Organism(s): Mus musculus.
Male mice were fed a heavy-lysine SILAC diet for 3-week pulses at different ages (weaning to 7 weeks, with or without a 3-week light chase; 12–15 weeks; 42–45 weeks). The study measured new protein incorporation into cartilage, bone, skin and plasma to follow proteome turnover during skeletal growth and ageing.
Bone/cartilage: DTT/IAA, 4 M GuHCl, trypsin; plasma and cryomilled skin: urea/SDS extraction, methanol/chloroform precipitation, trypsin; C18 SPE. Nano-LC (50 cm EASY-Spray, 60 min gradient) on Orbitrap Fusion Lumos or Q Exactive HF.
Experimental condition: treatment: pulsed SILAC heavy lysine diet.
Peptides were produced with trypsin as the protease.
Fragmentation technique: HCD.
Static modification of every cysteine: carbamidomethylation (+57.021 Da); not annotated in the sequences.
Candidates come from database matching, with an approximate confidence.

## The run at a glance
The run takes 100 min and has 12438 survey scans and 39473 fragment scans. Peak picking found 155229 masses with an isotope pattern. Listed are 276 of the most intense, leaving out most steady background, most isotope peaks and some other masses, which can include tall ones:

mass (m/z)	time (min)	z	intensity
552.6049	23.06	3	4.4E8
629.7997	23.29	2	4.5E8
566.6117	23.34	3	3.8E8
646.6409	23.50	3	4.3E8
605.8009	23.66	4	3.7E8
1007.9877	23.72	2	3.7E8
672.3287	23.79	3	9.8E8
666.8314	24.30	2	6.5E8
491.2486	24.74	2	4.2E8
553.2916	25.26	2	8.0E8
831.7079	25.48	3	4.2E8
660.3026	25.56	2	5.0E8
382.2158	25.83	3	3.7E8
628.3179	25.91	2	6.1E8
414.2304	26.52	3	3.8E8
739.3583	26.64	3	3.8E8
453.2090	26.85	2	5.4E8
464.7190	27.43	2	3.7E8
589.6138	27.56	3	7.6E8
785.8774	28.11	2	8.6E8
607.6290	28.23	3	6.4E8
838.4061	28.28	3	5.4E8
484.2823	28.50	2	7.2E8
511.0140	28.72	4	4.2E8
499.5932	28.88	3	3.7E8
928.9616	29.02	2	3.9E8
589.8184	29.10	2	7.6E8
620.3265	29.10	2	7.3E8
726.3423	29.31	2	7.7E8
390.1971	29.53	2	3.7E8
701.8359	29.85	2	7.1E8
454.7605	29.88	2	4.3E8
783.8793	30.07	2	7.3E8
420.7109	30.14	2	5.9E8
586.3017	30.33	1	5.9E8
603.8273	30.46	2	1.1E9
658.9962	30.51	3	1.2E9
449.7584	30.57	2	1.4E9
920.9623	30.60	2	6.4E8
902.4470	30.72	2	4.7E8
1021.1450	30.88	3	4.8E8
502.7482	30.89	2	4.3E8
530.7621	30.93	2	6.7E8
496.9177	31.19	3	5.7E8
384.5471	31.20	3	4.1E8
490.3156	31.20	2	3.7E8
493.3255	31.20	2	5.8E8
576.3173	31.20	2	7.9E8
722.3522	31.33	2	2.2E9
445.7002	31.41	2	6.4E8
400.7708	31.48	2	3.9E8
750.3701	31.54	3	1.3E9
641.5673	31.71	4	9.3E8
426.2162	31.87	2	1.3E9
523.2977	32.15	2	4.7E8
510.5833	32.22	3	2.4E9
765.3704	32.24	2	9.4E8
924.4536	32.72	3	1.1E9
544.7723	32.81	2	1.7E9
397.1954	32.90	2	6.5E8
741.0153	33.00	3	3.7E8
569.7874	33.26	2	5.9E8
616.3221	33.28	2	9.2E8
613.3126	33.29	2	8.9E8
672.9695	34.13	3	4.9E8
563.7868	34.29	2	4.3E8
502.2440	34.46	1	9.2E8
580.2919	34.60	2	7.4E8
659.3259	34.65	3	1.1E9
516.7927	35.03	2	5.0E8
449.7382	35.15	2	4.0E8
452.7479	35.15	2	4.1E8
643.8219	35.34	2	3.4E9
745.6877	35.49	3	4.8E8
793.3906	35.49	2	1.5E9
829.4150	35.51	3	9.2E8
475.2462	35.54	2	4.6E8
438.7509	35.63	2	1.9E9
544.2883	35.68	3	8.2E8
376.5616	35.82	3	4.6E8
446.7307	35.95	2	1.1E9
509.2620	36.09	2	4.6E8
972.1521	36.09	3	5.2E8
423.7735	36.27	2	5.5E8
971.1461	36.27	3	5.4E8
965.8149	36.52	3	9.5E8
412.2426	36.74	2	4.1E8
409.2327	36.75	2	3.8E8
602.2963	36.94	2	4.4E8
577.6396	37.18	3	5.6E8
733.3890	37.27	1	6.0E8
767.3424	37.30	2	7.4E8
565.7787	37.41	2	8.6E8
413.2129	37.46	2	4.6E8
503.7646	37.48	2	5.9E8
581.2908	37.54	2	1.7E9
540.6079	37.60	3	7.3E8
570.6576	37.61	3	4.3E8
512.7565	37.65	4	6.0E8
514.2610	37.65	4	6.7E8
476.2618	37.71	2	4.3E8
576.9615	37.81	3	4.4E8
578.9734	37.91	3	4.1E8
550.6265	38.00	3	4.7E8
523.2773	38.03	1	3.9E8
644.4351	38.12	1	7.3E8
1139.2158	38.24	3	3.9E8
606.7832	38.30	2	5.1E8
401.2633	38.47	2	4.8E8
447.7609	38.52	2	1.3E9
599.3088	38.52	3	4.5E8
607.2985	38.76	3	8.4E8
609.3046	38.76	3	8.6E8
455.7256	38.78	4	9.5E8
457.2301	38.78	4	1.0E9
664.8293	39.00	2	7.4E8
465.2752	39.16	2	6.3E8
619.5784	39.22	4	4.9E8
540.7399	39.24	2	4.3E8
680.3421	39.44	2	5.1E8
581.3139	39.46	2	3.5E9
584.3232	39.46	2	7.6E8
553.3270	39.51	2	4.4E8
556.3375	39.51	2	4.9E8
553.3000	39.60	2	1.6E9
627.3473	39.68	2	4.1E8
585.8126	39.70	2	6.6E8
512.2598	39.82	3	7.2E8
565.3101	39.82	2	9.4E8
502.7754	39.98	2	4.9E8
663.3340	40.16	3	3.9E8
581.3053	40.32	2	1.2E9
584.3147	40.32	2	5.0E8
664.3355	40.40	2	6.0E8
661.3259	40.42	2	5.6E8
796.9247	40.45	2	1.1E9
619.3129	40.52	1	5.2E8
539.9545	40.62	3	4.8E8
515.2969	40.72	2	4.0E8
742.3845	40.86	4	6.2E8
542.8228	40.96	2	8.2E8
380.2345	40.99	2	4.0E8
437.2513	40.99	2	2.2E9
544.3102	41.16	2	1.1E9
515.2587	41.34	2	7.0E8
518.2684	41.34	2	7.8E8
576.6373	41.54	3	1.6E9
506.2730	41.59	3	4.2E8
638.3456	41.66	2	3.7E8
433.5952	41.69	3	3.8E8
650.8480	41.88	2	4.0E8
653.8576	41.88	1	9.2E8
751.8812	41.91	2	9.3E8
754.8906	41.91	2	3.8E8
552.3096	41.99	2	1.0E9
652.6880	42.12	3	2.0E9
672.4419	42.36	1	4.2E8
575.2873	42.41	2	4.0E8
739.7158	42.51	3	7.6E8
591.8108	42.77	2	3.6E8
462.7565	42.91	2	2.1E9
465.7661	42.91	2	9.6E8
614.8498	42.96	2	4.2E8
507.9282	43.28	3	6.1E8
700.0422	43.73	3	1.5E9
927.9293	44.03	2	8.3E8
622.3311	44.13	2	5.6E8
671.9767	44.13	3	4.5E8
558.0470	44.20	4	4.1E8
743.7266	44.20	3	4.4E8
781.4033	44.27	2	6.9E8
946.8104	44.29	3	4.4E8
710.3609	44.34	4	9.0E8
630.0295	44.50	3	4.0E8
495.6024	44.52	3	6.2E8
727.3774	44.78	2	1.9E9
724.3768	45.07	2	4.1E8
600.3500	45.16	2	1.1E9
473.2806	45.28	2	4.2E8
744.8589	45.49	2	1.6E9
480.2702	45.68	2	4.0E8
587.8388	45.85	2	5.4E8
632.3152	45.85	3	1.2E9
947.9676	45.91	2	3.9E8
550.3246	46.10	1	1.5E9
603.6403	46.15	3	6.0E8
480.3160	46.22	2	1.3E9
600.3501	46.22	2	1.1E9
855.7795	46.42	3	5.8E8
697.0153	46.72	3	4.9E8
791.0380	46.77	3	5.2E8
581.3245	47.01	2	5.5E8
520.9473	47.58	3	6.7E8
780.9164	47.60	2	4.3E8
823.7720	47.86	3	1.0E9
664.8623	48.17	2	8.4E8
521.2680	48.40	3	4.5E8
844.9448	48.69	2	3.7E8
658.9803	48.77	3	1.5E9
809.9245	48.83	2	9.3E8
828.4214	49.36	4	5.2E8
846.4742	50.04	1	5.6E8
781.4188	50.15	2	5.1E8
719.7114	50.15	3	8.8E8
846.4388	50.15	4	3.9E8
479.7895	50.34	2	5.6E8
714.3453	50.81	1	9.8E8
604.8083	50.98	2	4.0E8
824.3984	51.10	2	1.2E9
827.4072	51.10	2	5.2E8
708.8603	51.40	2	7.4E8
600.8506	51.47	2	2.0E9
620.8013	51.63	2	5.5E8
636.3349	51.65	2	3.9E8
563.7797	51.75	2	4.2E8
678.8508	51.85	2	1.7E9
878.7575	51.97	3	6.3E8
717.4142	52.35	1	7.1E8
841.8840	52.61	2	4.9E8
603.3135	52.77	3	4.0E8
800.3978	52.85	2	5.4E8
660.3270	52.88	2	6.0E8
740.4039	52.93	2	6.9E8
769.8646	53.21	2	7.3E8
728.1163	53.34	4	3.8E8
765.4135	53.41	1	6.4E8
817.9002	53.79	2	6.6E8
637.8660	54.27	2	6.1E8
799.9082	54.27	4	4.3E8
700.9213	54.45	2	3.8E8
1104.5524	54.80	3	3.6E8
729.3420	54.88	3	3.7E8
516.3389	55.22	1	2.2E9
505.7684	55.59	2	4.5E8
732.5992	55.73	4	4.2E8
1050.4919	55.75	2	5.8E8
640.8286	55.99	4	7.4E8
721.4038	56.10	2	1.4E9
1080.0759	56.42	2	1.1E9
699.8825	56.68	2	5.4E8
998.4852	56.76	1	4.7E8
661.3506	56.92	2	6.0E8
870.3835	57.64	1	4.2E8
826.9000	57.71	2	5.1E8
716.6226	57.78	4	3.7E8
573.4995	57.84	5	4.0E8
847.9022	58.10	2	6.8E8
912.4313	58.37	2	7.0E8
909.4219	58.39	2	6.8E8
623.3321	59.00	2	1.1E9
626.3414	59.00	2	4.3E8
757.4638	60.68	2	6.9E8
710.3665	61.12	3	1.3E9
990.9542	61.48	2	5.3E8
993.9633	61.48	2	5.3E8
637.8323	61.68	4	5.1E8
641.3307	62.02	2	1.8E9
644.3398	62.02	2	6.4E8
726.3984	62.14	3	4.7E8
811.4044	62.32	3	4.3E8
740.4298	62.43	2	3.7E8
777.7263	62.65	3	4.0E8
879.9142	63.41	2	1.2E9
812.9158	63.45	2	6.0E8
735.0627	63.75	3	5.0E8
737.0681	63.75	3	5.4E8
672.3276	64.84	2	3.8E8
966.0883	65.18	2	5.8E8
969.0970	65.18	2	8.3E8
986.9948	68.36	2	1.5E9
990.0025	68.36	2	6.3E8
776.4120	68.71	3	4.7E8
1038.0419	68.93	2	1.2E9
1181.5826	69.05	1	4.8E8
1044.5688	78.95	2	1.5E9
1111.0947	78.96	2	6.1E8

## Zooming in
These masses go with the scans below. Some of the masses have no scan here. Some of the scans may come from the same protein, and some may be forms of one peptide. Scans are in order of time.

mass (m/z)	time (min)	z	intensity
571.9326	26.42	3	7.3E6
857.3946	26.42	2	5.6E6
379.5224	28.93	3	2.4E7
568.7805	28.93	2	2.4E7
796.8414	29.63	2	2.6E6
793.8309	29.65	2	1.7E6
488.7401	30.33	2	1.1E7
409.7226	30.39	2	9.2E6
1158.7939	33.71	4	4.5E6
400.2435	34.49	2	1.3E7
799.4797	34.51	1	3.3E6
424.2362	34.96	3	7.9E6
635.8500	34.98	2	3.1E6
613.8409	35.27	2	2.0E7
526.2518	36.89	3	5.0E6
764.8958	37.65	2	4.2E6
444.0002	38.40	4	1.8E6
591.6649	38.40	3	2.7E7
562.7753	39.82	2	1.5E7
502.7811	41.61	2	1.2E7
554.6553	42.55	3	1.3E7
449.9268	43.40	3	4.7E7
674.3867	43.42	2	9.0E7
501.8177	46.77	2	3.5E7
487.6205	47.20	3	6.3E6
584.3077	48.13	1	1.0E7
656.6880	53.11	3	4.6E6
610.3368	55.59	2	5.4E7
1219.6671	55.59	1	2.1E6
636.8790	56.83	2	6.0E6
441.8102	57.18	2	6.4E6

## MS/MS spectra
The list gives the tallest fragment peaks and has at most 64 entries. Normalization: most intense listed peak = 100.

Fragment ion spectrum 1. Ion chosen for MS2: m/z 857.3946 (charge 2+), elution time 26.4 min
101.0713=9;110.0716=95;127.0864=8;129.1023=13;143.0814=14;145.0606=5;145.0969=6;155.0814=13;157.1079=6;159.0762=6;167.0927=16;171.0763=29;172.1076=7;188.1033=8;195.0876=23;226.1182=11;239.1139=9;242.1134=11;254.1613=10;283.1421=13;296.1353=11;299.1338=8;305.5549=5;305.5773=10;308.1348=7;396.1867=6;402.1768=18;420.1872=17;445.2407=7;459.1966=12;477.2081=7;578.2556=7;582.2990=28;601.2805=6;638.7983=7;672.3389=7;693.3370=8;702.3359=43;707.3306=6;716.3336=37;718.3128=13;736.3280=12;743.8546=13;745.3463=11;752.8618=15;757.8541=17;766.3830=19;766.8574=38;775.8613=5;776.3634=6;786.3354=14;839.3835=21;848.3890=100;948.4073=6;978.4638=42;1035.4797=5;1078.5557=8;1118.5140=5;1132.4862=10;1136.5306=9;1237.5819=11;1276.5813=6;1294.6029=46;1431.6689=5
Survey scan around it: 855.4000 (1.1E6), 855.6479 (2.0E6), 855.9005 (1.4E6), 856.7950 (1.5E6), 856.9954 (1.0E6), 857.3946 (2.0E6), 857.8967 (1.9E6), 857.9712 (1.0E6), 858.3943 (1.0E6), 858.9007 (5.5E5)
Best hit: RPGAAEPSPDGTTGHTY (high)
Source protein: Fibronectin (Fn1, P11276)
Ion assignments: 110.0716 [imm H]; 127.0864 [internal PG-CO]; 143.0814 [internal AA]; 155.0814 [internal PG]; 159.0762 [internal GT]; 167.0927 [internal GH-CO]; 195.0876 [internal GH]; 226.1182 [internal PGA]; 239.1139 [internal HT]; 254.1613 [b2]; 296.1353 [internal TGH]; 402.1768 [y3-H2O]; 420.1872 [y3]; 459.1966 [y4-H2O]; 477.2081 [y4]; 578.2556 [y5]; 582.2990 [b6]; 638.7983 [b14-H2O++]; 707.3306 [b15-H2O++]; 716.3336 [b15++]; 718.3128 [y7-H2O]; 736.3280 [y7]; 757.8541 [b16-H2O++]; 766.3830 [b8]; 766.8574 [b16++]; 848.3890 [parent-H2O++]; 948.4073 [y9]; 978.4638 [b10]; 1035.4797 [b11]; 1118.5140 [b12-H2O]; 1132.4862 [y11]; 1136.5306 [b12]; 1237.5819 [b13]; 1276.5813 [b14-H2O]; 1294.6029 [b14]; 1431.6689 [b15]

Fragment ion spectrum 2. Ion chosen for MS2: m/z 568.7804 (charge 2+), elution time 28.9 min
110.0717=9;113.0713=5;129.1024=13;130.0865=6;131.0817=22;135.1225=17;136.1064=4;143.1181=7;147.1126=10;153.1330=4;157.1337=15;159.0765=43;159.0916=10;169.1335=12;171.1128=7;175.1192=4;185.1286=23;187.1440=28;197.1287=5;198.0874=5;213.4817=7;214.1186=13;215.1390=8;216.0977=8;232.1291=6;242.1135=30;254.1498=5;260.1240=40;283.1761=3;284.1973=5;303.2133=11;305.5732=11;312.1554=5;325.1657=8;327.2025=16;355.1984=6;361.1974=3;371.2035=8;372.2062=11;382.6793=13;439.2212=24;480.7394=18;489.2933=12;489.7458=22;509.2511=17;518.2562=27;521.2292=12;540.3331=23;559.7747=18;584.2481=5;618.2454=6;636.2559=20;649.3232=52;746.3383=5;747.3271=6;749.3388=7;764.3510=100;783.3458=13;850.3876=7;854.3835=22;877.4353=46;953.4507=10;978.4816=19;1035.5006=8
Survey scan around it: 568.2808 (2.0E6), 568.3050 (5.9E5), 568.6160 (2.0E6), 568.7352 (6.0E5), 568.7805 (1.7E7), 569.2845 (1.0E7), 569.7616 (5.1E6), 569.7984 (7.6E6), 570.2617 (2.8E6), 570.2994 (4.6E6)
Best hit: TGTLDCWRK (high)
Source protein: ADP/ATP translocase 1 (Slc25a4, P48962) (or a close relative)
Ion assignments: 129.1024 [y1-H2O]; 130.0865 [y1-NH3]; 131.0817 [a2]; 147.1126 [y1]; 159.0765 [b2]; 159.0916 [imm W]; 187.1440 [internal TL-CO]; 197.1287 [internal TL-H2O]; 215.1390 [internal TL]; 232.1291 [a3]; 242.1135 [b3-H2O]; 260.1240 [b3]; 303.2133 [y2]; 325.1657 [y4++]; 355.1984 [b4-H2O]; 382.6793 [y5++]; 439.2212 [y6++]; 480.7394 [y7-H2O++]; 489.2933 [y3]; 489.7458 [y7++]; 509.2511 [y8-H2O++]; 518.2562 [y8++]; 559.7747 [parent-H2O++]; 618.2454 [internal DCWR]; 649.3232 [y4]; 746.3383 [y5-H2O]; 747.3271 [y5-NH3]; 764.3510 [y5]; 877.4353 [y6]; 978.4816 [y7]; 1035.5006 [y8]

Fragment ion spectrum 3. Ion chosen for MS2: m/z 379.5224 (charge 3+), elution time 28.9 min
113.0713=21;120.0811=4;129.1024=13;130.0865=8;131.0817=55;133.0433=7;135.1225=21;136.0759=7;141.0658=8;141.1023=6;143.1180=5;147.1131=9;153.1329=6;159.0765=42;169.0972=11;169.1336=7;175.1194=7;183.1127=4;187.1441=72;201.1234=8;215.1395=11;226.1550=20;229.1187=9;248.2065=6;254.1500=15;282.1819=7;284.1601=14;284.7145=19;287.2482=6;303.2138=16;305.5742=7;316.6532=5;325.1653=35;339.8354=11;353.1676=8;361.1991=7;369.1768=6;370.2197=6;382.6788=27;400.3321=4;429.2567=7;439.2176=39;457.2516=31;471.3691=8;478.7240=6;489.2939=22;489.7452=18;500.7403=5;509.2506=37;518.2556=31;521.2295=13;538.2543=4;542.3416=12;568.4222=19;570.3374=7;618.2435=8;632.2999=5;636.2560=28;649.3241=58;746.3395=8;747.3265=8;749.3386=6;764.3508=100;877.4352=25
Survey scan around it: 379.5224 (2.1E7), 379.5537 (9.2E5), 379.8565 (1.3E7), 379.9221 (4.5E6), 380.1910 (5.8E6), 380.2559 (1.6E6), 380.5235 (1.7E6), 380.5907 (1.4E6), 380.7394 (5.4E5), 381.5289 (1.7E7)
The same neutral mass as scan 2, in a different charge state and at about the same time. Recurring here: that scan's y4, y4++, y5, y5++, y6, y6++, y7++ and y8++.
Best hit: TGTLDCWRK (high)
Source protein: ADP/ATP translocase 1 (Slc25a4, P48962) (or a close relative)
Ion assignments: 129.1024 [y1-H2O]; 130.0865 [y1-NH3]; 131.0817 [a2]; 133.0433 [imm C(cam)]; 141.0658 [b2-H2O]; 147.1131 [y1]; 159.0765 [b2]; 187.1441 [internal TL-CO]; 201.1234 [internal LD-CO]; 215.1395 [internal TL]; 229.1187 [internal LD]; 303.2138 [y2]; 316.6532 [y4-NH3++]; 325.1653 [y4++]; 382.6788 [y5++]; 439.2176 [y6++]; 489.2939 [y3]; 489.7452 [y7++]; 509.2506 [y8-H2O++]; 518.2556 [y8++]; 618.2435 [internal DCWR]; 632.2999 [y4-NH3]; 649.3241 [y4]; 746.3395 [y5-H2O]; 747.3265 [y5-NH3]; 764.3508 [y5]; 877.4352 [y6]

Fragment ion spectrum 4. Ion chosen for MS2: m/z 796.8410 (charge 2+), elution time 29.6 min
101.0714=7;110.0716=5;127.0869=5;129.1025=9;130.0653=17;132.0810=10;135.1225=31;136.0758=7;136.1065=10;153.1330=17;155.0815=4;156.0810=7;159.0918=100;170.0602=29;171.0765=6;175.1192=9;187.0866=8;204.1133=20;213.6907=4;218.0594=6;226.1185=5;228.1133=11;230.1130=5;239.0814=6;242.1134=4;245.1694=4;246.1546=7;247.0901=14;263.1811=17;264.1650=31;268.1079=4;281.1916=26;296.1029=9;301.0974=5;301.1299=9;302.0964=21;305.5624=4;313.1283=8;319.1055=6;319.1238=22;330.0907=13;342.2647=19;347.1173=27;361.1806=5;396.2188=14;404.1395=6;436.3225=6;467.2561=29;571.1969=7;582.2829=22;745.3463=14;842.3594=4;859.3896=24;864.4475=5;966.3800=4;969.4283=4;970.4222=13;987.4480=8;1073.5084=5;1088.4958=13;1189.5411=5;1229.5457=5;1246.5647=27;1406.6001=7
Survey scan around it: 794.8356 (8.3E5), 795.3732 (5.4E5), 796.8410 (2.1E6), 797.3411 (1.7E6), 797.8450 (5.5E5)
Best hit: WCGTTQNYDADQK[Label:13C(6)] (high)
Source protein: Fibronectin (Fn1, P11276)
Ion assignments: 101.0714 [imm Q]; 135.1225 [y1-H2O]; 136.0758 [imm Y]; 136.1065 [y1-NH3]; 153.1330 [y1]; 159.0918 [imm W]; 218.0594 [internal CG]; 230.1130 [internal TQ]; 263.1811 [y2-H2O]; 264.1650 [y2-NH3]; 281.1916 [y2]; 301.0974 [internal CGT-H2O]; 302.0964 [internal DAD]; 319.1055 [internal CGT]; 319.1238 [a2]; 347.1173 [b2]; 396.2188 [y3]; 404.1395 [b3]; 467.2561 [y4]; 582.2829 [y5]; 745.3463 [y6]; 842.3594 [y7-NH3]; 859.3896 [y7]; 969.4283 [y8-H2O]; 970.4222 [y8-NH3]; 987.4480 [y8]; 1088.4958 [y9]; 1189.5411 [y10]; 1229.5457 [y11-NH3]; 1246.5647 [y11]; 1406.6001 [y12]

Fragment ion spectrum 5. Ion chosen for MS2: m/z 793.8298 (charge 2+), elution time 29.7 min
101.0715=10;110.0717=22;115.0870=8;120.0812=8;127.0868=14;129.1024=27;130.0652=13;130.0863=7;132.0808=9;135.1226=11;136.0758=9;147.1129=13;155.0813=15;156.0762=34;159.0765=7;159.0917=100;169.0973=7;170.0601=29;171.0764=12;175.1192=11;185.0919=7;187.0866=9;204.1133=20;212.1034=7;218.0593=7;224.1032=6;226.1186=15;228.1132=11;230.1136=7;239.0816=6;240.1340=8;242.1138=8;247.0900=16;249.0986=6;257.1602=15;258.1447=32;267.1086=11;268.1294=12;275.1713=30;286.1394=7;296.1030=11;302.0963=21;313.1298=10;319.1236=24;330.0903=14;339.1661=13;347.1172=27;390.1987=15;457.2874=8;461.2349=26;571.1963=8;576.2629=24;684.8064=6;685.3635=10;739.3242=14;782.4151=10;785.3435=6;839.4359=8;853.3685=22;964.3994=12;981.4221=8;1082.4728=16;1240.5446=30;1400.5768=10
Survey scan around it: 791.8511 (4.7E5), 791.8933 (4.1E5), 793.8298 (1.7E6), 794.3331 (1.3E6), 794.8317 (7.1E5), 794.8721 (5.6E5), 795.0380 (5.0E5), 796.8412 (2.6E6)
Against scan 4, this peptide measures about 6.02 Da lighter. Recurring here: that scan's b2. Shifted by that mass: that scan's y1 to 147.1129, y2 to 275.1713, y3 to 390.1987, y4 to 461.2349, y5 to 576.2629.
Best hit: WCGTTQNYDADQK (high)
Source protein: Fibronectin (Fn1, P11276)
Ion assignments: 101.0715 [imm Q]; 129.1024 [y1-H2O]; 130.0863 [y1-NH3]; 136.0758 [imm Y]; 147.1129 [y1]; 159.0765 [internal GT]; 159.0917 [imm W]; 212.1034 [internal TQ-H2O]; 218.0593 [internal CG]; 230.1136 [internal TQ]; 257.1602 [y2-H2O]; 258.1447 [y2-NH3]; 275.1713 [y2]; 302.0963 [internal DAD]; 319.1236 [a2]; 347.1172 [b2]; 390.1987 [y3]; 461.2349 [y4]; 576.2629 [y5]; 739.3242 [y6]; 853.3685 [y7]; 964.3994 [y8-NH3]; 981.4221 [y8]; 1082.4728 [y9]; 1240.5446 [y11]; 1400.5768 [y12]

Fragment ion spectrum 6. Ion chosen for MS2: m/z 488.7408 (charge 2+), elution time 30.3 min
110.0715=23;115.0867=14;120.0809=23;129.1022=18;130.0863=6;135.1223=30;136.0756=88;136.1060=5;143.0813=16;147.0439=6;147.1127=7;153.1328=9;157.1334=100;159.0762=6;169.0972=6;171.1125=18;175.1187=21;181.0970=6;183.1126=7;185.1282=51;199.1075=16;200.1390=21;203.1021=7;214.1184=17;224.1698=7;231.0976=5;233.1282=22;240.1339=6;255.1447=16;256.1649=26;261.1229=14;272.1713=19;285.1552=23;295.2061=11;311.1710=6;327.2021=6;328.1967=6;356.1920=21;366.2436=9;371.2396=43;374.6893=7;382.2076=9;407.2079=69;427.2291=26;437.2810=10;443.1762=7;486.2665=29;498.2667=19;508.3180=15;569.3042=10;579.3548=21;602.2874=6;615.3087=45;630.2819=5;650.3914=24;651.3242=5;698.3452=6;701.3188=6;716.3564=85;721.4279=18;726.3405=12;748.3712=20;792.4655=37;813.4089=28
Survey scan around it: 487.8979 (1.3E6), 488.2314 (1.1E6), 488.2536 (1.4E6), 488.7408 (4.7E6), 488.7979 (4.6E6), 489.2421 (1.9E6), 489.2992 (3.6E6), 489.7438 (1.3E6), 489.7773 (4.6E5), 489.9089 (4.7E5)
Best hit: YPTEDVPR (high)
Source protein: Large ribosomal subunit protein eL6 (Rpl6, P47911)
Ion assignments: 136.0756 [imm Y]; 175.1187 [y1]; 233.1282 [a2]; 255.1447 [y2-NH3]; 261.1229 [b2]; 272.1713 [y2]; 371.2396 [y3]; 407.2079 [y7++]; 443.1762 [internal PTED]; 486.2665 [y4]; 615.3087 [y5]; 698.3452 [y6-H2O]; 716.3564 [y6]; 813.4089 [y7]

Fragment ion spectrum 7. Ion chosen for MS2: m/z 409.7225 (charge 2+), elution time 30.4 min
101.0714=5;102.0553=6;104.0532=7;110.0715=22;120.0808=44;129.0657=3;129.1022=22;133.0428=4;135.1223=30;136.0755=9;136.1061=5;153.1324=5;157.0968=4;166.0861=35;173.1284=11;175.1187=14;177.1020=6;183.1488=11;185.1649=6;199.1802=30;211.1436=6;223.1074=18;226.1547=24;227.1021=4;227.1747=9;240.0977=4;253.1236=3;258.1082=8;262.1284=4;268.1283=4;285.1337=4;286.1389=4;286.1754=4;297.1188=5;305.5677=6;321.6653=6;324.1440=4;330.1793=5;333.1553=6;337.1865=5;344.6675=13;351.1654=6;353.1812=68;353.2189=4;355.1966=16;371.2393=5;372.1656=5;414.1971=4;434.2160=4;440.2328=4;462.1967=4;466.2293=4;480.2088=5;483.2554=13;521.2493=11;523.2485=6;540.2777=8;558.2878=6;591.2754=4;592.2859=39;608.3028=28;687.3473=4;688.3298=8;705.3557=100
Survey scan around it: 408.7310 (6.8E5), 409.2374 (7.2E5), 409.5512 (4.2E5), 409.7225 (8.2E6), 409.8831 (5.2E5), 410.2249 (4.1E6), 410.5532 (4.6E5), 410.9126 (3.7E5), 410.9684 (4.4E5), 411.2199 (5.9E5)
Best hit: IPKEQGF (high)
Source protein: ADP/ATP translocase 1 (Slc25a4, P48962)
Ion assignments: 101.0714 [imm Q]; 102.0553 [imm E]; 120.0808 [imm F]; 166.0861 [y1]; 183.1488 [a2]; 211.1436 [b2]; 223.1074 [y2]; 226.1547 [internal PK]; 240.0977 [internal EQ-H2O]; 258.1082 [internal EQ]; 333.1553 [y3-H2O]; 337.1865 [internal PKE-H2O]; 344.6675 [y6-NH3++]; 351.1654 [y3]; 353.1812 [y6++]; 355.1966 [internal PKE]; 462.1967 [y4-H2O]; 480.2088 [y4]; 483.2554 [internal PKEQ]; 540.2777 [internal PKEQG]; 591.2754 [y5-NH3]; 608.3028 [y5]; 687.3473 [y6-H2O]; 688.3298 [y6-NH3]; 705.3557 [y6]

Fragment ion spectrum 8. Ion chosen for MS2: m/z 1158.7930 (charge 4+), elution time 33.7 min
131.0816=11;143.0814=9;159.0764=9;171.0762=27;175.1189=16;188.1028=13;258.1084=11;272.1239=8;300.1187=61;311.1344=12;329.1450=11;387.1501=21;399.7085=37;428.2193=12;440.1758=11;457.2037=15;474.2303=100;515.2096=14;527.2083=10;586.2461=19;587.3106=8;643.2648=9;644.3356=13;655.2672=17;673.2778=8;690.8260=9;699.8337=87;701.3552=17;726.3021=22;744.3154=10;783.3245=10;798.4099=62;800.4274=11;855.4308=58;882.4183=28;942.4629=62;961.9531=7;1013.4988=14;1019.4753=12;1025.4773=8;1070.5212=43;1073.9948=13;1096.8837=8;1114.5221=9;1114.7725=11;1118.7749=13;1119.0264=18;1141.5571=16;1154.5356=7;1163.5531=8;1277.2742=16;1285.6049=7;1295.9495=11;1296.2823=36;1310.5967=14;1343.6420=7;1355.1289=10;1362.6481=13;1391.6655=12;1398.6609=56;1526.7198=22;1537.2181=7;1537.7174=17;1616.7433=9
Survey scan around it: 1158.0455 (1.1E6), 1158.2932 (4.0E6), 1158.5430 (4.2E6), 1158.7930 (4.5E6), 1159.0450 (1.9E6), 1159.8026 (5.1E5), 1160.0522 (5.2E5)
Best hit: none found

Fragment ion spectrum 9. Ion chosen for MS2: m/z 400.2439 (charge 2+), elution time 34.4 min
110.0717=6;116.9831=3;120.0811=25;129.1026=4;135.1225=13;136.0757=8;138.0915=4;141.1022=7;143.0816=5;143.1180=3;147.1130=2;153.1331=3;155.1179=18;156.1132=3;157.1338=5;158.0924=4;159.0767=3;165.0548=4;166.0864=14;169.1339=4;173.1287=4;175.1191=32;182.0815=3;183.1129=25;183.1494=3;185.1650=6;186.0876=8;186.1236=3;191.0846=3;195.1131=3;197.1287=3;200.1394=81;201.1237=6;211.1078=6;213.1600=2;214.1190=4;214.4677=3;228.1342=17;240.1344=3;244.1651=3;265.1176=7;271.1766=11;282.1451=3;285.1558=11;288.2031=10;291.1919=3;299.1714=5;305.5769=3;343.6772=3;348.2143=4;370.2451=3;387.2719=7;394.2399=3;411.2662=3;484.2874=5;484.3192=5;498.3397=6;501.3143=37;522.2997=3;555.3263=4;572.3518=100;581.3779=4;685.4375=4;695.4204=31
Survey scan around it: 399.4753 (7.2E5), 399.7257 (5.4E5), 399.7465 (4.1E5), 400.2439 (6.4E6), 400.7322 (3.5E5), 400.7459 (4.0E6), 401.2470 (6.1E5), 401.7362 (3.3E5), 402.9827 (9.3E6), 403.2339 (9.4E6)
Best hit: NLANVIR (high)
Source protein: ADP/ATP translocase 1 (Slc25a4, P48962) (or a close relative)
Ion assignments: 158.0924 [y1-NH3]; 175.1191 [y1]; 185.1650 [internal VI-CO]; 186.0876 [internal AN]; 186.1236 [internal NV-CO]; 200.1394 [a2]; 211.1078 [b2-NH3]; 213.1600 [internal VI]; 214.1190 [internal NV]; 228.1342 [b2]; 271.1766 [a3]; 282.1451 [b3-NH3]; 285.1558 [internal ANV]; 288.2031 [y2]; 299.1714 [b3]; 370.2451 [y3-NH3]; 387.2719 [y3]; 484.2874 [y4-NH3]; 501.3143 [y4]; 555.3263 [y5-NH3]; 572.3518 [y5]; 685.4375 [y6]

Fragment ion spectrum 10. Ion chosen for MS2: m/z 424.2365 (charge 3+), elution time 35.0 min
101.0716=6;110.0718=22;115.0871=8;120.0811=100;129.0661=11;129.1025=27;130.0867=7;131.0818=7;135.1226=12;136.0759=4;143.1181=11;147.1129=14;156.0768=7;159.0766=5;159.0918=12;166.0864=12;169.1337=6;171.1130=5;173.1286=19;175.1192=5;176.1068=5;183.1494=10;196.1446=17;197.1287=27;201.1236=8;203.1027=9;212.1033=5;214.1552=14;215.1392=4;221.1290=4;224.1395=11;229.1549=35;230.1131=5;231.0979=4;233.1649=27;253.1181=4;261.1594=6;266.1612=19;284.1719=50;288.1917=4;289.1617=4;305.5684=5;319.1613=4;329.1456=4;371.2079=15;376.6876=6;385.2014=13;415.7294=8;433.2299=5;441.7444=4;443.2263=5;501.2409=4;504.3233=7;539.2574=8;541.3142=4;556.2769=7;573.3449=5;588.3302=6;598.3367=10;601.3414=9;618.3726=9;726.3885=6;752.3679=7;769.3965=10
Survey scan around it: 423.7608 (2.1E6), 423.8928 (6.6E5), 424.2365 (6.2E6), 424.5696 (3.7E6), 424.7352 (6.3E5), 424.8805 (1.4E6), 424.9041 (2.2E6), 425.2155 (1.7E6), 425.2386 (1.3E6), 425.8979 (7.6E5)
Best hit: QIFLGGVDR[Deamidated]HK (fairly high)
Source protein: ADP/ATP translocase 1 (Slc25a4, P48962)
Ion assignments: 101.0716 [a1]; 110.0718 [imm H]; 120.0811 [imm F]; 129.1025 [y1-H2O]; 130.0867 [y1-NH3]; 143.1181 [internal LG-CO]; 147.1129 [y1]; 171.1130 [internal LG]; 214.1552 [a2]; 221.1290 [y3++]; 224.1395 [b2-H2O]; 233.1649 [internal IF-CO]; 261.1594 [internal IF]; 266.1612 [y2-H2O]; 284.1719 [y2]; 329.1456 [internal GGVD]; 371.2079 [b3-H2O]; 376.6876 [y7-NH3++]; 385.2014 [y7++]; 433.2299 [y8-NH3++]; 441.7444 [y8++]; 539.2574 [y4-NH3]; 541.3142 [b5-H2O]; 598.3367 [b6-H2O]; 752.3679 [y7-NH3]; 769.3965 [y7]

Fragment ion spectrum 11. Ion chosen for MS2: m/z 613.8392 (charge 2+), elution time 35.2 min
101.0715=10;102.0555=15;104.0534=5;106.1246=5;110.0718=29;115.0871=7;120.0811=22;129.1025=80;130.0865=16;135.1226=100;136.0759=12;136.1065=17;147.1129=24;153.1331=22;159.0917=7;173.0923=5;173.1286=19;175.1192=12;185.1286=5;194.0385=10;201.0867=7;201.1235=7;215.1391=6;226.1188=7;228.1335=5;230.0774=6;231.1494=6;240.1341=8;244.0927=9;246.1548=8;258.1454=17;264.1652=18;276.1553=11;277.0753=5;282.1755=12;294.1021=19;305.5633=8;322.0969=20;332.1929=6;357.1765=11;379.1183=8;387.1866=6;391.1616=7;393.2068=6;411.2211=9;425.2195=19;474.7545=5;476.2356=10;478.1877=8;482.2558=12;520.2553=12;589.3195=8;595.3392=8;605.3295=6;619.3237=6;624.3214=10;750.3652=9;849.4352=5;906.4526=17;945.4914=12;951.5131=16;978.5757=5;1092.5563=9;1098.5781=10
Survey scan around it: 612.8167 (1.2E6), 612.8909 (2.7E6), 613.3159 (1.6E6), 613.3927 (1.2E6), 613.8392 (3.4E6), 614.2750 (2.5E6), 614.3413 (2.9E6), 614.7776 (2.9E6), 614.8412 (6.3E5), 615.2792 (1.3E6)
Best hit: K[Label:13C(6)]EETK[Label:13C(6)]STEEK[Label:13C(6)] (fairly high)
Source protein: Uncharacterized protein (4933402J07Rik, Q3V0R6)
Ion assignments: 102.0555 [imm E]; 135.1226 [y1-H2O]; 136.1065 [y1-NH3]; 153.1331 [y1]; 246.1548 [b2-H2O]; 264.1652 [b2]; 282.1755 [y2]; 393.2068 [b3]; 411.2211 [y3]; 482.2558 [y8++]; 945.4914 [b8]; 1092.5563 [y9]

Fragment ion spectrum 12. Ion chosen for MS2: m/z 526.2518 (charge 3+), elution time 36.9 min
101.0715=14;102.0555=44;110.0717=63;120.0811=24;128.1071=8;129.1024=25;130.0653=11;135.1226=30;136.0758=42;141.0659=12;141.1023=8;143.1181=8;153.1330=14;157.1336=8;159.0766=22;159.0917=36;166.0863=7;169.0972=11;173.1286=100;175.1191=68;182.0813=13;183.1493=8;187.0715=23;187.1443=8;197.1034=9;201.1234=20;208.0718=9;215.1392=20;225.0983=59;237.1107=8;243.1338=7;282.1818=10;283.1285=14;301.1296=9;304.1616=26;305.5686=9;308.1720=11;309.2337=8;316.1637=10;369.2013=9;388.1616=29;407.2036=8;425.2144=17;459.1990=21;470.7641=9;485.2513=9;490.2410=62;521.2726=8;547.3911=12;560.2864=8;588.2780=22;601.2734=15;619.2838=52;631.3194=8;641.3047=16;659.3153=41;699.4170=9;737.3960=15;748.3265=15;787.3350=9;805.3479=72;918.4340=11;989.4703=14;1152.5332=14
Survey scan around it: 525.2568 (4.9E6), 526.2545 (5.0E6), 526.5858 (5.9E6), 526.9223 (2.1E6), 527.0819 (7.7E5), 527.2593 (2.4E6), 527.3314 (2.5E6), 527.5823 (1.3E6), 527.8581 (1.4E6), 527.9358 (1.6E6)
Best hit: TVSHYAIGEEWER (high)
Source protein: Fibronectin (Fn1, P11276)
Ion assignments: 102.0555 [imm E]; 110.0717 [imm H]; 136.0758 [imm Y]; 159.0766 [internal GE-CO]; 159.0917 [imm W]; 173.1286 [a2]; 175.1191 [y1]; 187.0715 [internal GE]; 197.1034 [internal SH-CO]; 201.1234 [b2]; 225.0983 [internal SH]; 237.1107 [y3-NH3++]; 301.1296 [internal HY]; 304.1616 [y2]; 388.1616 [internal SHY]; 407.2036 [b4-H2O]; 425.2144 [b4]; 459.1990 [internal SHYA]; 485.2513 [internal HYAI]; 490.2410 [y3]; 560.2864 [a5]; 588.2780 [b5]; 601.2734 [y4-H2O]; 619.2838 [y4]; 631.3194 [a6]; 641.3047 [b6-H2O]; 659.3153 [b6]; 748.3265 [y5]; 787.3350 [y6-H2O]; 805.3479 [y6]; 918.4340 [y7]; 989.4703 [y8]; 1152.5332 [y9]

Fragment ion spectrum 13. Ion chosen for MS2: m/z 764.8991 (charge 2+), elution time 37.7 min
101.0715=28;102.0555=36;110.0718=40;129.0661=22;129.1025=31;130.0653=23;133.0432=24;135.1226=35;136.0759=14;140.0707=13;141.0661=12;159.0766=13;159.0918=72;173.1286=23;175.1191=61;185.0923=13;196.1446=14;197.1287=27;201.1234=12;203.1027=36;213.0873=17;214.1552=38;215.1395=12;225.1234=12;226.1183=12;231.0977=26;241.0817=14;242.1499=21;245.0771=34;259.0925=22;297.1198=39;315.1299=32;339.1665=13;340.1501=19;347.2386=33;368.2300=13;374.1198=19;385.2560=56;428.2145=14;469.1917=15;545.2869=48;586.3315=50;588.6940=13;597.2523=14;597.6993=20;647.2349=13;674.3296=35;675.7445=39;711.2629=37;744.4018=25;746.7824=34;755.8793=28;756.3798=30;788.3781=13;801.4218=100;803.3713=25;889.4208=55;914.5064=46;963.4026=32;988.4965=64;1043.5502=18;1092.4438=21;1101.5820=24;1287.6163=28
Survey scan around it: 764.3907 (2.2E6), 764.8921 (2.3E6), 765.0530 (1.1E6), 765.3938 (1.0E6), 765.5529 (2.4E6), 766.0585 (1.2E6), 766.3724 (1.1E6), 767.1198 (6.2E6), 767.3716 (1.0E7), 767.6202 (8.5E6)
Best hit: EGQLISIQQYGHR (medium)
Source protein: Fibronectin (Fn1, P11276), if the peptide is right
Ion assignments: 101.0715 [imm Q]; 102.0555 [a1]; 110.0718 [imm H]; 136.0759 [imm Y]; 159.0766 [a2]; 175.1191 [y1]; 297.1198 [b3-H2O]; 315.1299 [b3]; 428.2145 [b4]; 756.3798 [parent-NH3++]; 788.3781 [y6]; 988.4965 [y8]; 1101.5820 [y9]

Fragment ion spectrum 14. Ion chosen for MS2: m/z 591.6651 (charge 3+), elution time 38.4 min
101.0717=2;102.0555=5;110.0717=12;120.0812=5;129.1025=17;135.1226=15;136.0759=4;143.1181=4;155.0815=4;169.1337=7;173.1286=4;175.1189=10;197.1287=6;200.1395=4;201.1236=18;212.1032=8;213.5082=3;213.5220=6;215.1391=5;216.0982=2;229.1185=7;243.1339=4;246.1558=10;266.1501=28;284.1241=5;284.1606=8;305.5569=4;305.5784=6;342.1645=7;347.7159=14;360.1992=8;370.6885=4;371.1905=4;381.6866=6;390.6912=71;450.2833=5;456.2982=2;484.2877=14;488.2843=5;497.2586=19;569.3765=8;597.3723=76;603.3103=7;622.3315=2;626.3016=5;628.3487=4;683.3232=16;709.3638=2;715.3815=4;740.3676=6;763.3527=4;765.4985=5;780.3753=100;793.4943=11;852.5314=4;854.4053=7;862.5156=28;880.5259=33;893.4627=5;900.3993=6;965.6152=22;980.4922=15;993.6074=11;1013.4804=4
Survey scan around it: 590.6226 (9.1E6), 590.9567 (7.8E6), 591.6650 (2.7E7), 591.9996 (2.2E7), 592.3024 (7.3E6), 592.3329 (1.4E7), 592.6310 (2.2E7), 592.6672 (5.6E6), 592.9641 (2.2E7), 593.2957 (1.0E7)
Best hit: RVEVLPVSLPGEHGQR (high)
Source protein: Fibronectin (Fn1, P11276)
Ion assignments: 101.0717 [imm Q]; 102.0555 [imm E]; 110.0717 [imm H]; 155.0815 [internal PG]; 169.1337 [internal PV-CO]; 173.1286 [internal SL-CO]; 175.1189 [y1]; 197.1287 [internal PV]; 201.1236 [internal SL]; 229.1185 [internal VE]; 266.1501 [internal PVS-H2O]; 284.1241 [internal PGE]; 284.1606 [internal PVS]; 342.1645 [y6++]; 347.7159 [b6++]; 360.1992 [y3]; 381.6866 [y7-H2O++]; 390.6912 [y7++]; 484.2877 [b4]; 497.2586 [y4]; 569.3765 [a5]; 597.3723 [b5]; 626.3016 [y5]; 683.3232 [y6]; 763.3527 [y7-NH3]; 765.4985 [a7]; 780.3753 [y7]; 793.4943 [b7]; 852.5314 [a8]; 862.5156 [b8-H2O]; 880.5259 [b8]; 893.4627 [y8]; 965.6152 [a9]; 980.4922 [y9]; 993.6074 [b9]

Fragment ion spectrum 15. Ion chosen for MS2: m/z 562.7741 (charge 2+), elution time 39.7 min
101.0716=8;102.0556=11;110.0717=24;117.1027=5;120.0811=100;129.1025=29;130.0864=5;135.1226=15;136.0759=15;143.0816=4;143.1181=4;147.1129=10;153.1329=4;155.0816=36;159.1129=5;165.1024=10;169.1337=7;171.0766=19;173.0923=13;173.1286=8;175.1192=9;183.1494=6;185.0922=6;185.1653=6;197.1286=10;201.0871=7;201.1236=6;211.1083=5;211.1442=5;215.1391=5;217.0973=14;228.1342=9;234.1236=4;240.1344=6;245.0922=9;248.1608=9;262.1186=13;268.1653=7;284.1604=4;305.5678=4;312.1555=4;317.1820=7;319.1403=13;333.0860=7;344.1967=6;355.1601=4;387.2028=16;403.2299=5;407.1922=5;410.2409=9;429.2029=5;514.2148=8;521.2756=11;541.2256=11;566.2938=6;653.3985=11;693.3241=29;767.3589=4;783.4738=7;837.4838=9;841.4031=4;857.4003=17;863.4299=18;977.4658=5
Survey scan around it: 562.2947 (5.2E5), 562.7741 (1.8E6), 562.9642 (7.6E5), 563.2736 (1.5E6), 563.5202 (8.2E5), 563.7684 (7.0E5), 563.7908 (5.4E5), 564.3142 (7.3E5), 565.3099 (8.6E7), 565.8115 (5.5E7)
Best hit: FNGLGDCLTK (high)
Source protein: ADP/ATP translocase 1 (Slc25a4, P48962)
Ion assignments: 120.0811 [imm F]; 129.1025 [y1-H2O]; 130.0864 [y1-NH3]; 147.1129 [y1]; 228.1342 [internal GLG]; 234.1236 [a2]; 245.0922 [b2-NH3]; 248.1608 [y2]; 262.1186 [b2]; 319.1403 [b3]; 333.0860 [internal GDC]; 521.2756 [y4]; 693.3241 [y6]; 863.4299 [y8]; 977.4658 [y9]

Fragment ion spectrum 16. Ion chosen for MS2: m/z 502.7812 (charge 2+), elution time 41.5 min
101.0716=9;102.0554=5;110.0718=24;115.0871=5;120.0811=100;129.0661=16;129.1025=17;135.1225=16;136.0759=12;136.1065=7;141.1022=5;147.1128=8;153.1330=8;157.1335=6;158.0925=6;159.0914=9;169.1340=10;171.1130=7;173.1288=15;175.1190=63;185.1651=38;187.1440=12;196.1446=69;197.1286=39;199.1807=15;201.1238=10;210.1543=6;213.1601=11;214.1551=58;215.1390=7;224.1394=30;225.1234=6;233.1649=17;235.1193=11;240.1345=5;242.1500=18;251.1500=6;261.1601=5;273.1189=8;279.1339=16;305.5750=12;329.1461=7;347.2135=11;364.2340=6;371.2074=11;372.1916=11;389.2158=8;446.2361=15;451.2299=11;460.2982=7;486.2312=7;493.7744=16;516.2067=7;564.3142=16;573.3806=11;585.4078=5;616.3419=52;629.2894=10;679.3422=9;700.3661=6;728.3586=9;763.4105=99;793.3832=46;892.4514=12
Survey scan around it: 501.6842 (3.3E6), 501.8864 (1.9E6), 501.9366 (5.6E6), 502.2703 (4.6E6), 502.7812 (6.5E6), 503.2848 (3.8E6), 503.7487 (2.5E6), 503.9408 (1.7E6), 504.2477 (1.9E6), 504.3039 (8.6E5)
Best hit: QIFLGGVDR (high)
Source protein: ADP/ATP translocase 1 (Slc25a4, P48962)
Ion assignments: 101.0716 [a1]; 120.0811 [imm F]; 158.0925 [y1-NH3]; 171.1130 [internal LG]; 175.1190 [y1]; 214.1551 [a2]; 224.1394 [b2-H2O]; 225.1234 [b2-NH3]; 233.1649 [internal IF-CO]; 242.1500 [b2]; 261.1601 [internal IF]; 273.1189 [y2-NH3]; 329.1461 [internal GGVD]; 371.2074 [b3-H2O]; 372.1916 [b3-NH3]; 389.2158 [b3]; 446.2361 [y4]; 486.2312 [y5-NH3]; 493.7744 [parent-H2O++]; 616.3419 [b6]; 763.4105 [y7]

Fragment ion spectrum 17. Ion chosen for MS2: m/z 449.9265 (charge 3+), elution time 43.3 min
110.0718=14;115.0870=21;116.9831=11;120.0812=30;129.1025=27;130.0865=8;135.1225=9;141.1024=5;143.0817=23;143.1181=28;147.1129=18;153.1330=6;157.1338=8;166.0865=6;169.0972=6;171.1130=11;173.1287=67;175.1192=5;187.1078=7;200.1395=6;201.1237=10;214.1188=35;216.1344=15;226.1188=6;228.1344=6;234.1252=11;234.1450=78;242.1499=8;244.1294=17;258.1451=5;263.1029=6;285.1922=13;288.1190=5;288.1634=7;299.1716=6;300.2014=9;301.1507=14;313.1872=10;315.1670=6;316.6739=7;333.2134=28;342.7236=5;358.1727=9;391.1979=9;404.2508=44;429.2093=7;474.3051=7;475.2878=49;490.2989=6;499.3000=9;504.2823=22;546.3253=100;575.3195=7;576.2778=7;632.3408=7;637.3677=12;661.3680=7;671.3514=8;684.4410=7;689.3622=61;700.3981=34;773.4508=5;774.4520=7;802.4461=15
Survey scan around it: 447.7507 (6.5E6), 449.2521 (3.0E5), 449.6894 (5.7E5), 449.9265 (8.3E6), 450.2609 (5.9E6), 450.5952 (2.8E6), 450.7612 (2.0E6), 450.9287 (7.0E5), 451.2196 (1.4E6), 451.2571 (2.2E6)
Best hit: KDFLAGGIAAAVSK (high)
Source protein: ADP/ATP translocase 1 (Slc25a4, P48962)
Ion assignments: 115.0870 [internal AA-CO]; 120.0812 [imm F]; 129.1025 [y1-H2O]; 130.0865 [y1-NH3]; 143.0817 [internal AA]; 143.1181 [internal GI-CO]; 147.1129 [y1]; 169.0972 [internal VS-H2O]; 171.1130 [internal GI]; 187.1078 [internal VS]; 214.1188 [internal AAA]; 216.1344 [a2]; 226.1188 [b2-H2O]; 228.1344 [internal GGI]; 234.1450 [y2]; 242.1499 [internal LAG]; 244.1294 [b2]; 258.1451 [internal AVS]; 263.1029 [internal DF]; 288.1634 [b5++]; 299.1716 [internal LAGG]; 313.1872 [internal GIAA]; 316.6739 [b6++]; 333.2134 [y3]; 391.1979 [b3]; 404.2508 [y4]; 475.2878 [y5]; 504.2823 [b4]; 546.3253 [y6]; 575.3195 [b5]; 632.3408 [b6]; 661.3680 [a7]; 671.3514 [b7-H2O]; 689.3622 [b7]; 773.4508 [y9]; 774.4520 [a8]; 802.4461 [b8]

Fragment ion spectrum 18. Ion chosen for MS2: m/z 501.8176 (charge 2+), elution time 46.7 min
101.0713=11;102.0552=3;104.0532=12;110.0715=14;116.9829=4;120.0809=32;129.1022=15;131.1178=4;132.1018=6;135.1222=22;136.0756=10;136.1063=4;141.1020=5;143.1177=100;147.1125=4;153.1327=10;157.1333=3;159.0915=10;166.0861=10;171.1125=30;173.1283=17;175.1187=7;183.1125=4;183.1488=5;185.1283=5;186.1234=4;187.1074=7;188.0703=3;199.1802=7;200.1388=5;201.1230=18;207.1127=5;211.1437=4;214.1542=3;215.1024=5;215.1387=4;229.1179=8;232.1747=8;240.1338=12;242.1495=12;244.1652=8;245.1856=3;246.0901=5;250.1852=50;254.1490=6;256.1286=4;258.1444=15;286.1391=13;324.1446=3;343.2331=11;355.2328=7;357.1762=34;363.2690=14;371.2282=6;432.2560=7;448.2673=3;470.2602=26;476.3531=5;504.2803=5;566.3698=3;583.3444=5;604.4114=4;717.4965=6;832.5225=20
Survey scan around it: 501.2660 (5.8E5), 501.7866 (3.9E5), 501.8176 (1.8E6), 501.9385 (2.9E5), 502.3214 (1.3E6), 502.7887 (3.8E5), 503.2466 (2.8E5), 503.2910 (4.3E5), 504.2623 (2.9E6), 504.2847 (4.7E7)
Best hit: AVDLQILPK[Label:13C(6)] (high)
Source protein: Large ribosomal subunit protein eL6 (Rpl6, P47911)
Ion assignments: 101.0713 [imm Q]; 135.1222 [y1-H2O]; 136.1063 [y1-NH3]; 143.1177 [a2]; 153.1327 [y1]; 171.1125 [b2]; 232.1747 [y2-H2O]; 250.1852 [y2]; 258.1444 [a3]; 286.1391 [b3]; 355.2328 [internal LQI]; 357.1762 [internal DLQ]; 363.2690 [y3]; 470.2602 [internal DLQI]; 476.3531 [y4]; 604.4114 [y5]; 717.4965 [y6]; 832.5225 [y7]

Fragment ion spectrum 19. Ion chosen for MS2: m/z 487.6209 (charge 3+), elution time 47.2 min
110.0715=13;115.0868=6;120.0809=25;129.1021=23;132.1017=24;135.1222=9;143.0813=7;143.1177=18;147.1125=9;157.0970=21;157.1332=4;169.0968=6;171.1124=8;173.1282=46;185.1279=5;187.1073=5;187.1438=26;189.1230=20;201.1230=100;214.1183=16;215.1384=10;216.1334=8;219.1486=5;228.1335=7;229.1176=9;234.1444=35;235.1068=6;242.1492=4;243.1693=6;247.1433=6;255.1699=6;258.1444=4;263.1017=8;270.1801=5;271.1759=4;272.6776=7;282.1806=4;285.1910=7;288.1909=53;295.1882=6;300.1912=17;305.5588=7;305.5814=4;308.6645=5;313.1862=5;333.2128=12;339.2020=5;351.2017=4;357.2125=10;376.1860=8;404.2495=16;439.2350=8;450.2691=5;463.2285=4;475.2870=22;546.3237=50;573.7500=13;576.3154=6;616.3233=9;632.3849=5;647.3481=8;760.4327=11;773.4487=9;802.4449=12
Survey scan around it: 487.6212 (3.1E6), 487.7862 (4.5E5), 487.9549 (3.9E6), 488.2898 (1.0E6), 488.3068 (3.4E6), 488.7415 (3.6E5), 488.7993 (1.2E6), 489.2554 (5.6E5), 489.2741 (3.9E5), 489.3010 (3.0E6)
Relative to scan 17, the neutral mass is about 113.08 Da heavier. The peaks in common include that scan's y1, y2, y3, y4, y5, y6 and y9. Shifted by that mass: that scan's b2 to 357.2125 (b3 here), b7 to 802.4449 (b8 here).
Best hit: LKDFLAGGIAAAVSK (high)
Source protein: ADP/ATP translocase 1 (Slc25a4, P48962)
Ion assignments: 120.0809 [imm F]; 129.1021 [y1-H2O]; 147.1125 [y1]; 214.1183 [internal AAA]; 216.1334 [y2-H2O]; 228.1335 [internal GGI]; 234.1444 [y2]; 242.1492 [internal LAG]; 258.1444 [internal AVS]; 313.1862 [internal GIAA]; 333.2128 [y3]; 339.2020 [b3-H2O]; 357.2125 [b3]; 376.1860 [internal DFL]; 404.2495 [y4]; 475.2870 [y5]; 546.3237 [y6]; 773.4487 [y9]; 802.4449 [b8]

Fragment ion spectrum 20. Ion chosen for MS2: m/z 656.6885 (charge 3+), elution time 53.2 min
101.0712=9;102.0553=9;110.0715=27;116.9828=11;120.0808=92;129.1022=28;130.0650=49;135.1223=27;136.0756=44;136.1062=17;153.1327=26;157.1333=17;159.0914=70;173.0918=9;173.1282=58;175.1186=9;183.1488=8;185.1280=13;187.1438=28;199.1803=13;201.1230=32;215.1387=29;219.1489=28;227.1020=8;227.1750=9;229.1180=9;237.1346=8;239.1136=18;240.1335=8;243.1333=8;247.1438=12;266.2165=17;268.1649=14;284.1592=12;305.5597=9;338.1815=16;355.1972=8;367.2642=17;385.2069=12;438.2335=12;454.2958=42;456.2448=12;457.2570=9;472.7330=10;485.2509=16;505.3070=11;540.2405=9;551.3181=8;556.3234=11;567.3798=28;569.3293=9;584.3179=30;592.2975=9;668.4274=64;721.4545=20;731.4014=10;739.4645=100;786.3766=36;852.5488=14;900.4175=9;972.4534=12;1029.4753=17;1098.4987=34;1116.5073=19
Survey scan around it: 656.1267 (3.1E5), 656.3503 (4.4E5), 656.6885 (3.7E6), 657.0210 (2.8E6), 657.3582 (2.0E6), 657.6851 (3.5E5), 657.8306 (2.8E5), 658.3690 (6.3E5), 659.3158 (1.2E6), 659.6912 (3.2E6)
Best hit: FVTHVSDWGSLATISTIK[Label:13C(6)] (high)
Source protein: Protein CREG1 (Creg1, O88668)
Ion assignments: 110.0715 [imm H]; 120.0808 [imm F]; 135.1223 [y1-H2O]; 136.1062 [y1-NH3]; 153.1327 [y1]; 157.1333 [internal LA-CO]; 159.0914 [imm W]; 173.0918 [internal AT]; 173.1282 [internal VT-CO]; 185.1280 [internal LA]; 187.1438 [internal TI-CO]; 201.1230 [internal VT]; 215.1387 [internal TI]; 219.1489 [a2]; 237.1346 [internal HV]; 239.1136 [internal TH]; 247.1438 [b2]; 266.2165 [y2]; 338.1815 [internal VTH]; 367.2642 [y3]; 454.2958 [y4]; 457.2570 [a4]; 485.2509 [b4]; 556.3234 [a5]; 567.3798 [y5]; 584.3179 [b5]; 668.4274 [y6]; 721.4545 [y7-H2O]; 739.4645 [y7]; 786.3766 [b7]; 852.5488 [y8]; 972.4534 [b8]; 1029.4753 [b9]; 1098.4987 [b10-H2O]; 1116.5073 [b10]

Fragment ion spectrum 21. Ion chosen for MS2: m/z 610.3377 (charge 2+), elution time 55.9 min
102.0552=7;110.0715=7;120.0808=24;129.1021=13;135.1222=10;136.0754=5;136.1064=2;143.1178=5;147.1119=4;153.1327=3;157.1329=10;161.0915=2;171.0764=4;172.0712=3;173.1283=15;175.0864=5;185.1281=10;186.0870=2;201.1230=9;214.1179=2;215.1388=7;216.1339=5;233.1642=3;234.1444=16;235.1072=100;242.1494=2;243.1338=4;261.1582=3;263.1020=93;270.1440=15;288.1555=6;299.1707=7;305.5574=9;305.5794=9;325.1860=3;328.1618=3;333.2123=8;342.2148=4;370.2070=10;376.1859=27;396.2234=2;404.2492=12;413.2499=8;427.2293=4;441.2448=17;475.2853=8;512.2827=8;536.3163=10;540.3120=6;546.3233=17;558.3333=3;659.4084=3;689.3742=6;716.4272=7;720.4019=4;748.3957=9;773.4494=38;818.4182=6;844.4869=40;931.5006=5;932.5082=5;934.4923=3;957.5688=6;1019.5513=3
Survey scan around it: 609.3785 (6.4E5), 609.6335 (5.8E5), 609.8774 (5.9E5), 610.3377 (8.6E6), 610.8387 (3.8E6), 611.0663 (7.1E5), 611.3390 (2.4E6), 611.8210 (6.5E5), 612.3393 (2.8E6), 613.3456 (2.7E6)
Against scan 17, the neutral mass is about 128.10 Da lighter. Recurring here: that scan's y1, y2, y3, y4, y5, y6 and y9. Moved by the same mass: scan 17's b3 to 263.1020 (b2 here), b4 to 376.1859 (b3 here).
Best hit: DFLAGGIAAAVSK (high)
Source protein: ADP/ATP translocase 1 (Slc25a4, P48962)
Ion assignments: 120.0808 [imm F]; 129.1021 [y1-H2O]; 147.1119 [y1]; 157.1329 [internal LA-CO]; 185.1281 [internal LA]; 186.0870 [internal AGG]; 214.1179 [internal AAA]; 216.1339 [y2-H2O]; 233.1642 [internal FL-CO]; 234.1444 [y2]; 235.1072 [a2]; 242.1494 [internal LAG]; 261.1582 [internal FL]; 263.1020 [b2]; 299.1707 [internal LAGG]; 333.2123 [y3]; 376.1859 [b3]; 404.2492 [y4]; 475.2853 [y5]; 546.3233 [y6]; 659.4084 [y7]; 716.4272 [y8]; 773.4494 [y9]; 844.4869 [y10]; 957.5688 [y11]

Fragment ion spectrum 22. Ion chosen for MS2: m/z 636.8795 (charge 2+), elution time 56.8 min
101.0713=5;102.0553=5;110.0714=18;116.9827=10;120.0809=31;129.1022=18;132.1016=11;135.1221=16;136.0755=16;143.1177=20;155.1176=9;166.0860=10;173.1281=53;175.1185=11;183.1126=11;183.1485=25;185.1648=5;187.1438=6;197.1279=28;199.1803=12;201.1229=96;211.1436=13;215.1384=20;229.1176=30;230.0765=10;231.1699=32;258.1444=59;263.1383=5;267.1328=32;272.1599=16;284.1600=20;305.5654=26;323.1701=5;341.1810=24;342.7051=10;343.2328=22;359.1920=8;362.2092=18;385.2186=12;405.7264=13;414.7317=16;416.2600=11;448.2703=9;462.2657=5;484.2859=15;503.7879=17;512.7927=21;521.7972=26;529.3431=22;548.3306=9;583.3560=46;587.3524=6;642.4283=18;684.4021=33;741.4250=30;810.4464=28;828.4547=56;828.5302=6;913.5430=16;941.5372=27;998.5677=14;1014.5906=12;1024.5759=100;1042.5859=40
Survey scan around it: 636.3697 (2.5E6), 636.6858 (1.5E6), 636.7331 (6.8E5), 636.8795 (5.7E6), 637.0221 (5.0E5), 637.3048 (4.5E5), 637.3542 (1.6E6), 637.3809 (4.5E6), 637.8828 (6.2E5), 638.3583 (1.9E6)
Best hit: RLDVVTGSLTVL (high)
Source protein: EMILIN-1 (Emilin1, Q99K41)
Ion assignments: 132.1016 [y1]; 231.1699 [y2]; 258.1444 [internal VTG]; 342.7051 [b6++]; 359.1920 [internal TGSL]; 362.2092 [b7-H2O++]; 385.2186 [b3]; 405.7264 [b8-H2O++]; 414.7317 [b8++]; 462.2657 [b9-H2O++]; 484.2859 [b4]; 512.7927 [b10-H2O++]; 521.7972 [b10++]; 583.3560 [b5]; 684.4021 [b6]; 741.4250 [b7]; 810.4464 [b8-H2O]; 828.4547 [b8]; 913.5430 [a9]; 941.5372 [b9]; 1014.5906 [a10]; 1024.5759 [b10-H2O]; 1042.5859 [b10]

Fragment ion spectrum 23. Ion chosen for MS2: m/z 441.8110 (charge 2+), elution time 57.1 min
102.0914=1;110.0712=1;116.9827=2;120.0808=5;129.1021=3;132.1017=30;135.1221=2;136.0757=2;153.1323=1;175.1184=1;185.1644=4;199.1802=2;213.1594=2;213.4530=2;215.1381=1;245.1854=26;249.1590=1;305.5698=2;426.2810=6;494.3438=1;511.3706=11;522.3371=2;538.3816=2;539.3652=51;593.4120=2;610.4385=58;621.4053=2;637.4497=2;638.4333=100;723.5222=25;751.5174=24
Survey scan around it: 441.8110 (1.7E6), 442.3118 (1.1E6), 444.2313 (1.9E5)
Best hit: RVLGLVLL (high)
Source protein: Small nuclear ribonucleoprotein-associated protein B (Snrpb, P27048) (or a close relative)
Ion assignments: 132.1017 [y1]; 185.1644 [internal VL-CO]; 213.1594 [internal VL]; 245.1854 [y2]; 426.2810 [b4]; 511.3706 [a5]; 522.3371 [b5-NH3]; 539.3652 [b5]; 610.4385 [a6]; 621.4053 [b6-NH3]; 638.4333 [b6]; 723.5222 [a7]; 751.5174 [b7]

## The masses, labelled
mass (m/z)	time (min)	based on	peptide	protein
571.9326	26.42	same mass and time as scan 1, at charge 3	RPGAAEPSPDGTTGHTY	Fn1
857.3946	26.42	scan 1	RPGAAEPSPDGTTGHTY	Fn1
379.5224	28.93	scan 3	TGTLDCWRK	Slc25a4 (or a close relative)
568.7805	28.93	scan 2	TGTLDCWRK	Slc25a4 (or a close relative)
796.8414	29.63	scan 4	WCGTTQNYDADQK[Label:13C(6)]	Fn1
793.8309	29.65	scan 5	WCGTTQNYDADQK	Fn1
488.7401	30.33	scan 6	YPTEDVPR	Rpl6
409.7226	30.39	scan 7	IPKEQGF	Slc25a4
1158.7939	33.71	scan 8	not assigned	-
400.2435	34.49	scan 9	NLANVIR	Slc25a4 (or a close relative)
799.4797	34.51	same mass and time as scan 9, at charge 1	NLANVIR	Slc25a4 (or a close relative)
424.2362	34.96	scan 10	QIFLGGVDR[Deamidated]HK	Slc25a4
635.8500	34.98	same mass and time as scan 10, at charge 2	QIFLGGVDR[Deamidated]HK	Slc25a4
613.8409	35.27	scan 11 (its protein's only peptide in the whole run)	K[Label:13C(6)]EETK[Label:13C(6)]STEEK[Label:13C(6)]	Uncharacterized protein (Q3V0R6) (rests on one peptide)
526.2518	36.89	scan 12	TVSHYAIGEEWER	Fn1
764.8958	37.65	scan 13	EGQLISIQQYGHR (uncertain)	Fn1, if the peptide is right
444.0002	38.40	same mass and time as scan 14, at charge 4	RVEVLPVSLPGEHGQR	Fn1
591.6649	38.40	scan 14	RVEVLPVSLPGEHGQR	Fn1
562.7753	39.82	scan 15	FNGLGDCLTK	Slc25a4
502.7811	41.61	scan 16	QIFLGGVDR	Slc25a4
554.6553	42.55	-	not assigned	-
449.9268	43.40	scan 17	KDFLAGGIAAAVSK	Slc25a4
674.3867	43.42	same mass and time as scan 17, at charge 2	KDFLAGGIAAAVSK	Slc25a4
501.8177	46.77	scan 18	AVDLQILPK[Label:13C(6)]	Rpl6
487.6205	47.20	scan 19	LKDFLAGGIAAAVSK	Slc25a4
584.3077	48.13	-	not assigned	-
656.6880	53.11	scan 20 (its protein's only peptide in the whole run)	FVTHVSDWGSLATISTIK[Label:13C(6)]	Creg1 (rests on one peptide)
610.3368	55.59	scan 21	DFLAGGIAAAVSK	Slc25a4
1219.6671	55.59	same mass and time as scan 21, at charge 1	DFLAGGIAAAVSK	Slc25a4
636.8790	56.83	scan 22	RLDVVTGSLTVL	Emilin1
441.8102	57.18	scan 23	RVLGLVLL	Snrpb (or a close relative)

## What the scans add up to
- Scans 1, 4, 5, 12 and 14: 4 peptides of Fibronectin (Fn1, P11276). These scans cover residues 445-457, 937-952, 2301-2313 and 2425-2441 of its 2477 residues. Scan 13 may belong here too.
- Scans 2, 3, 7, 9, 10, 15, 16, 17, 19 and 21: 9 peptides of ADP/ATP translocase 1 (Slc25a4, P48962). These scans cover residues 9-23, 61-67, 74-80, 97-107, 154-163 and 252-260 of its 298 residues. 2 of the peptides could also come from a close relative.
- Scans 6 and 18: 2 peptides of Large ribosomal subunit protein eL6 (Rpl6, P47911). These scans cover residues 124-131 and 260-268 of its 296 residues.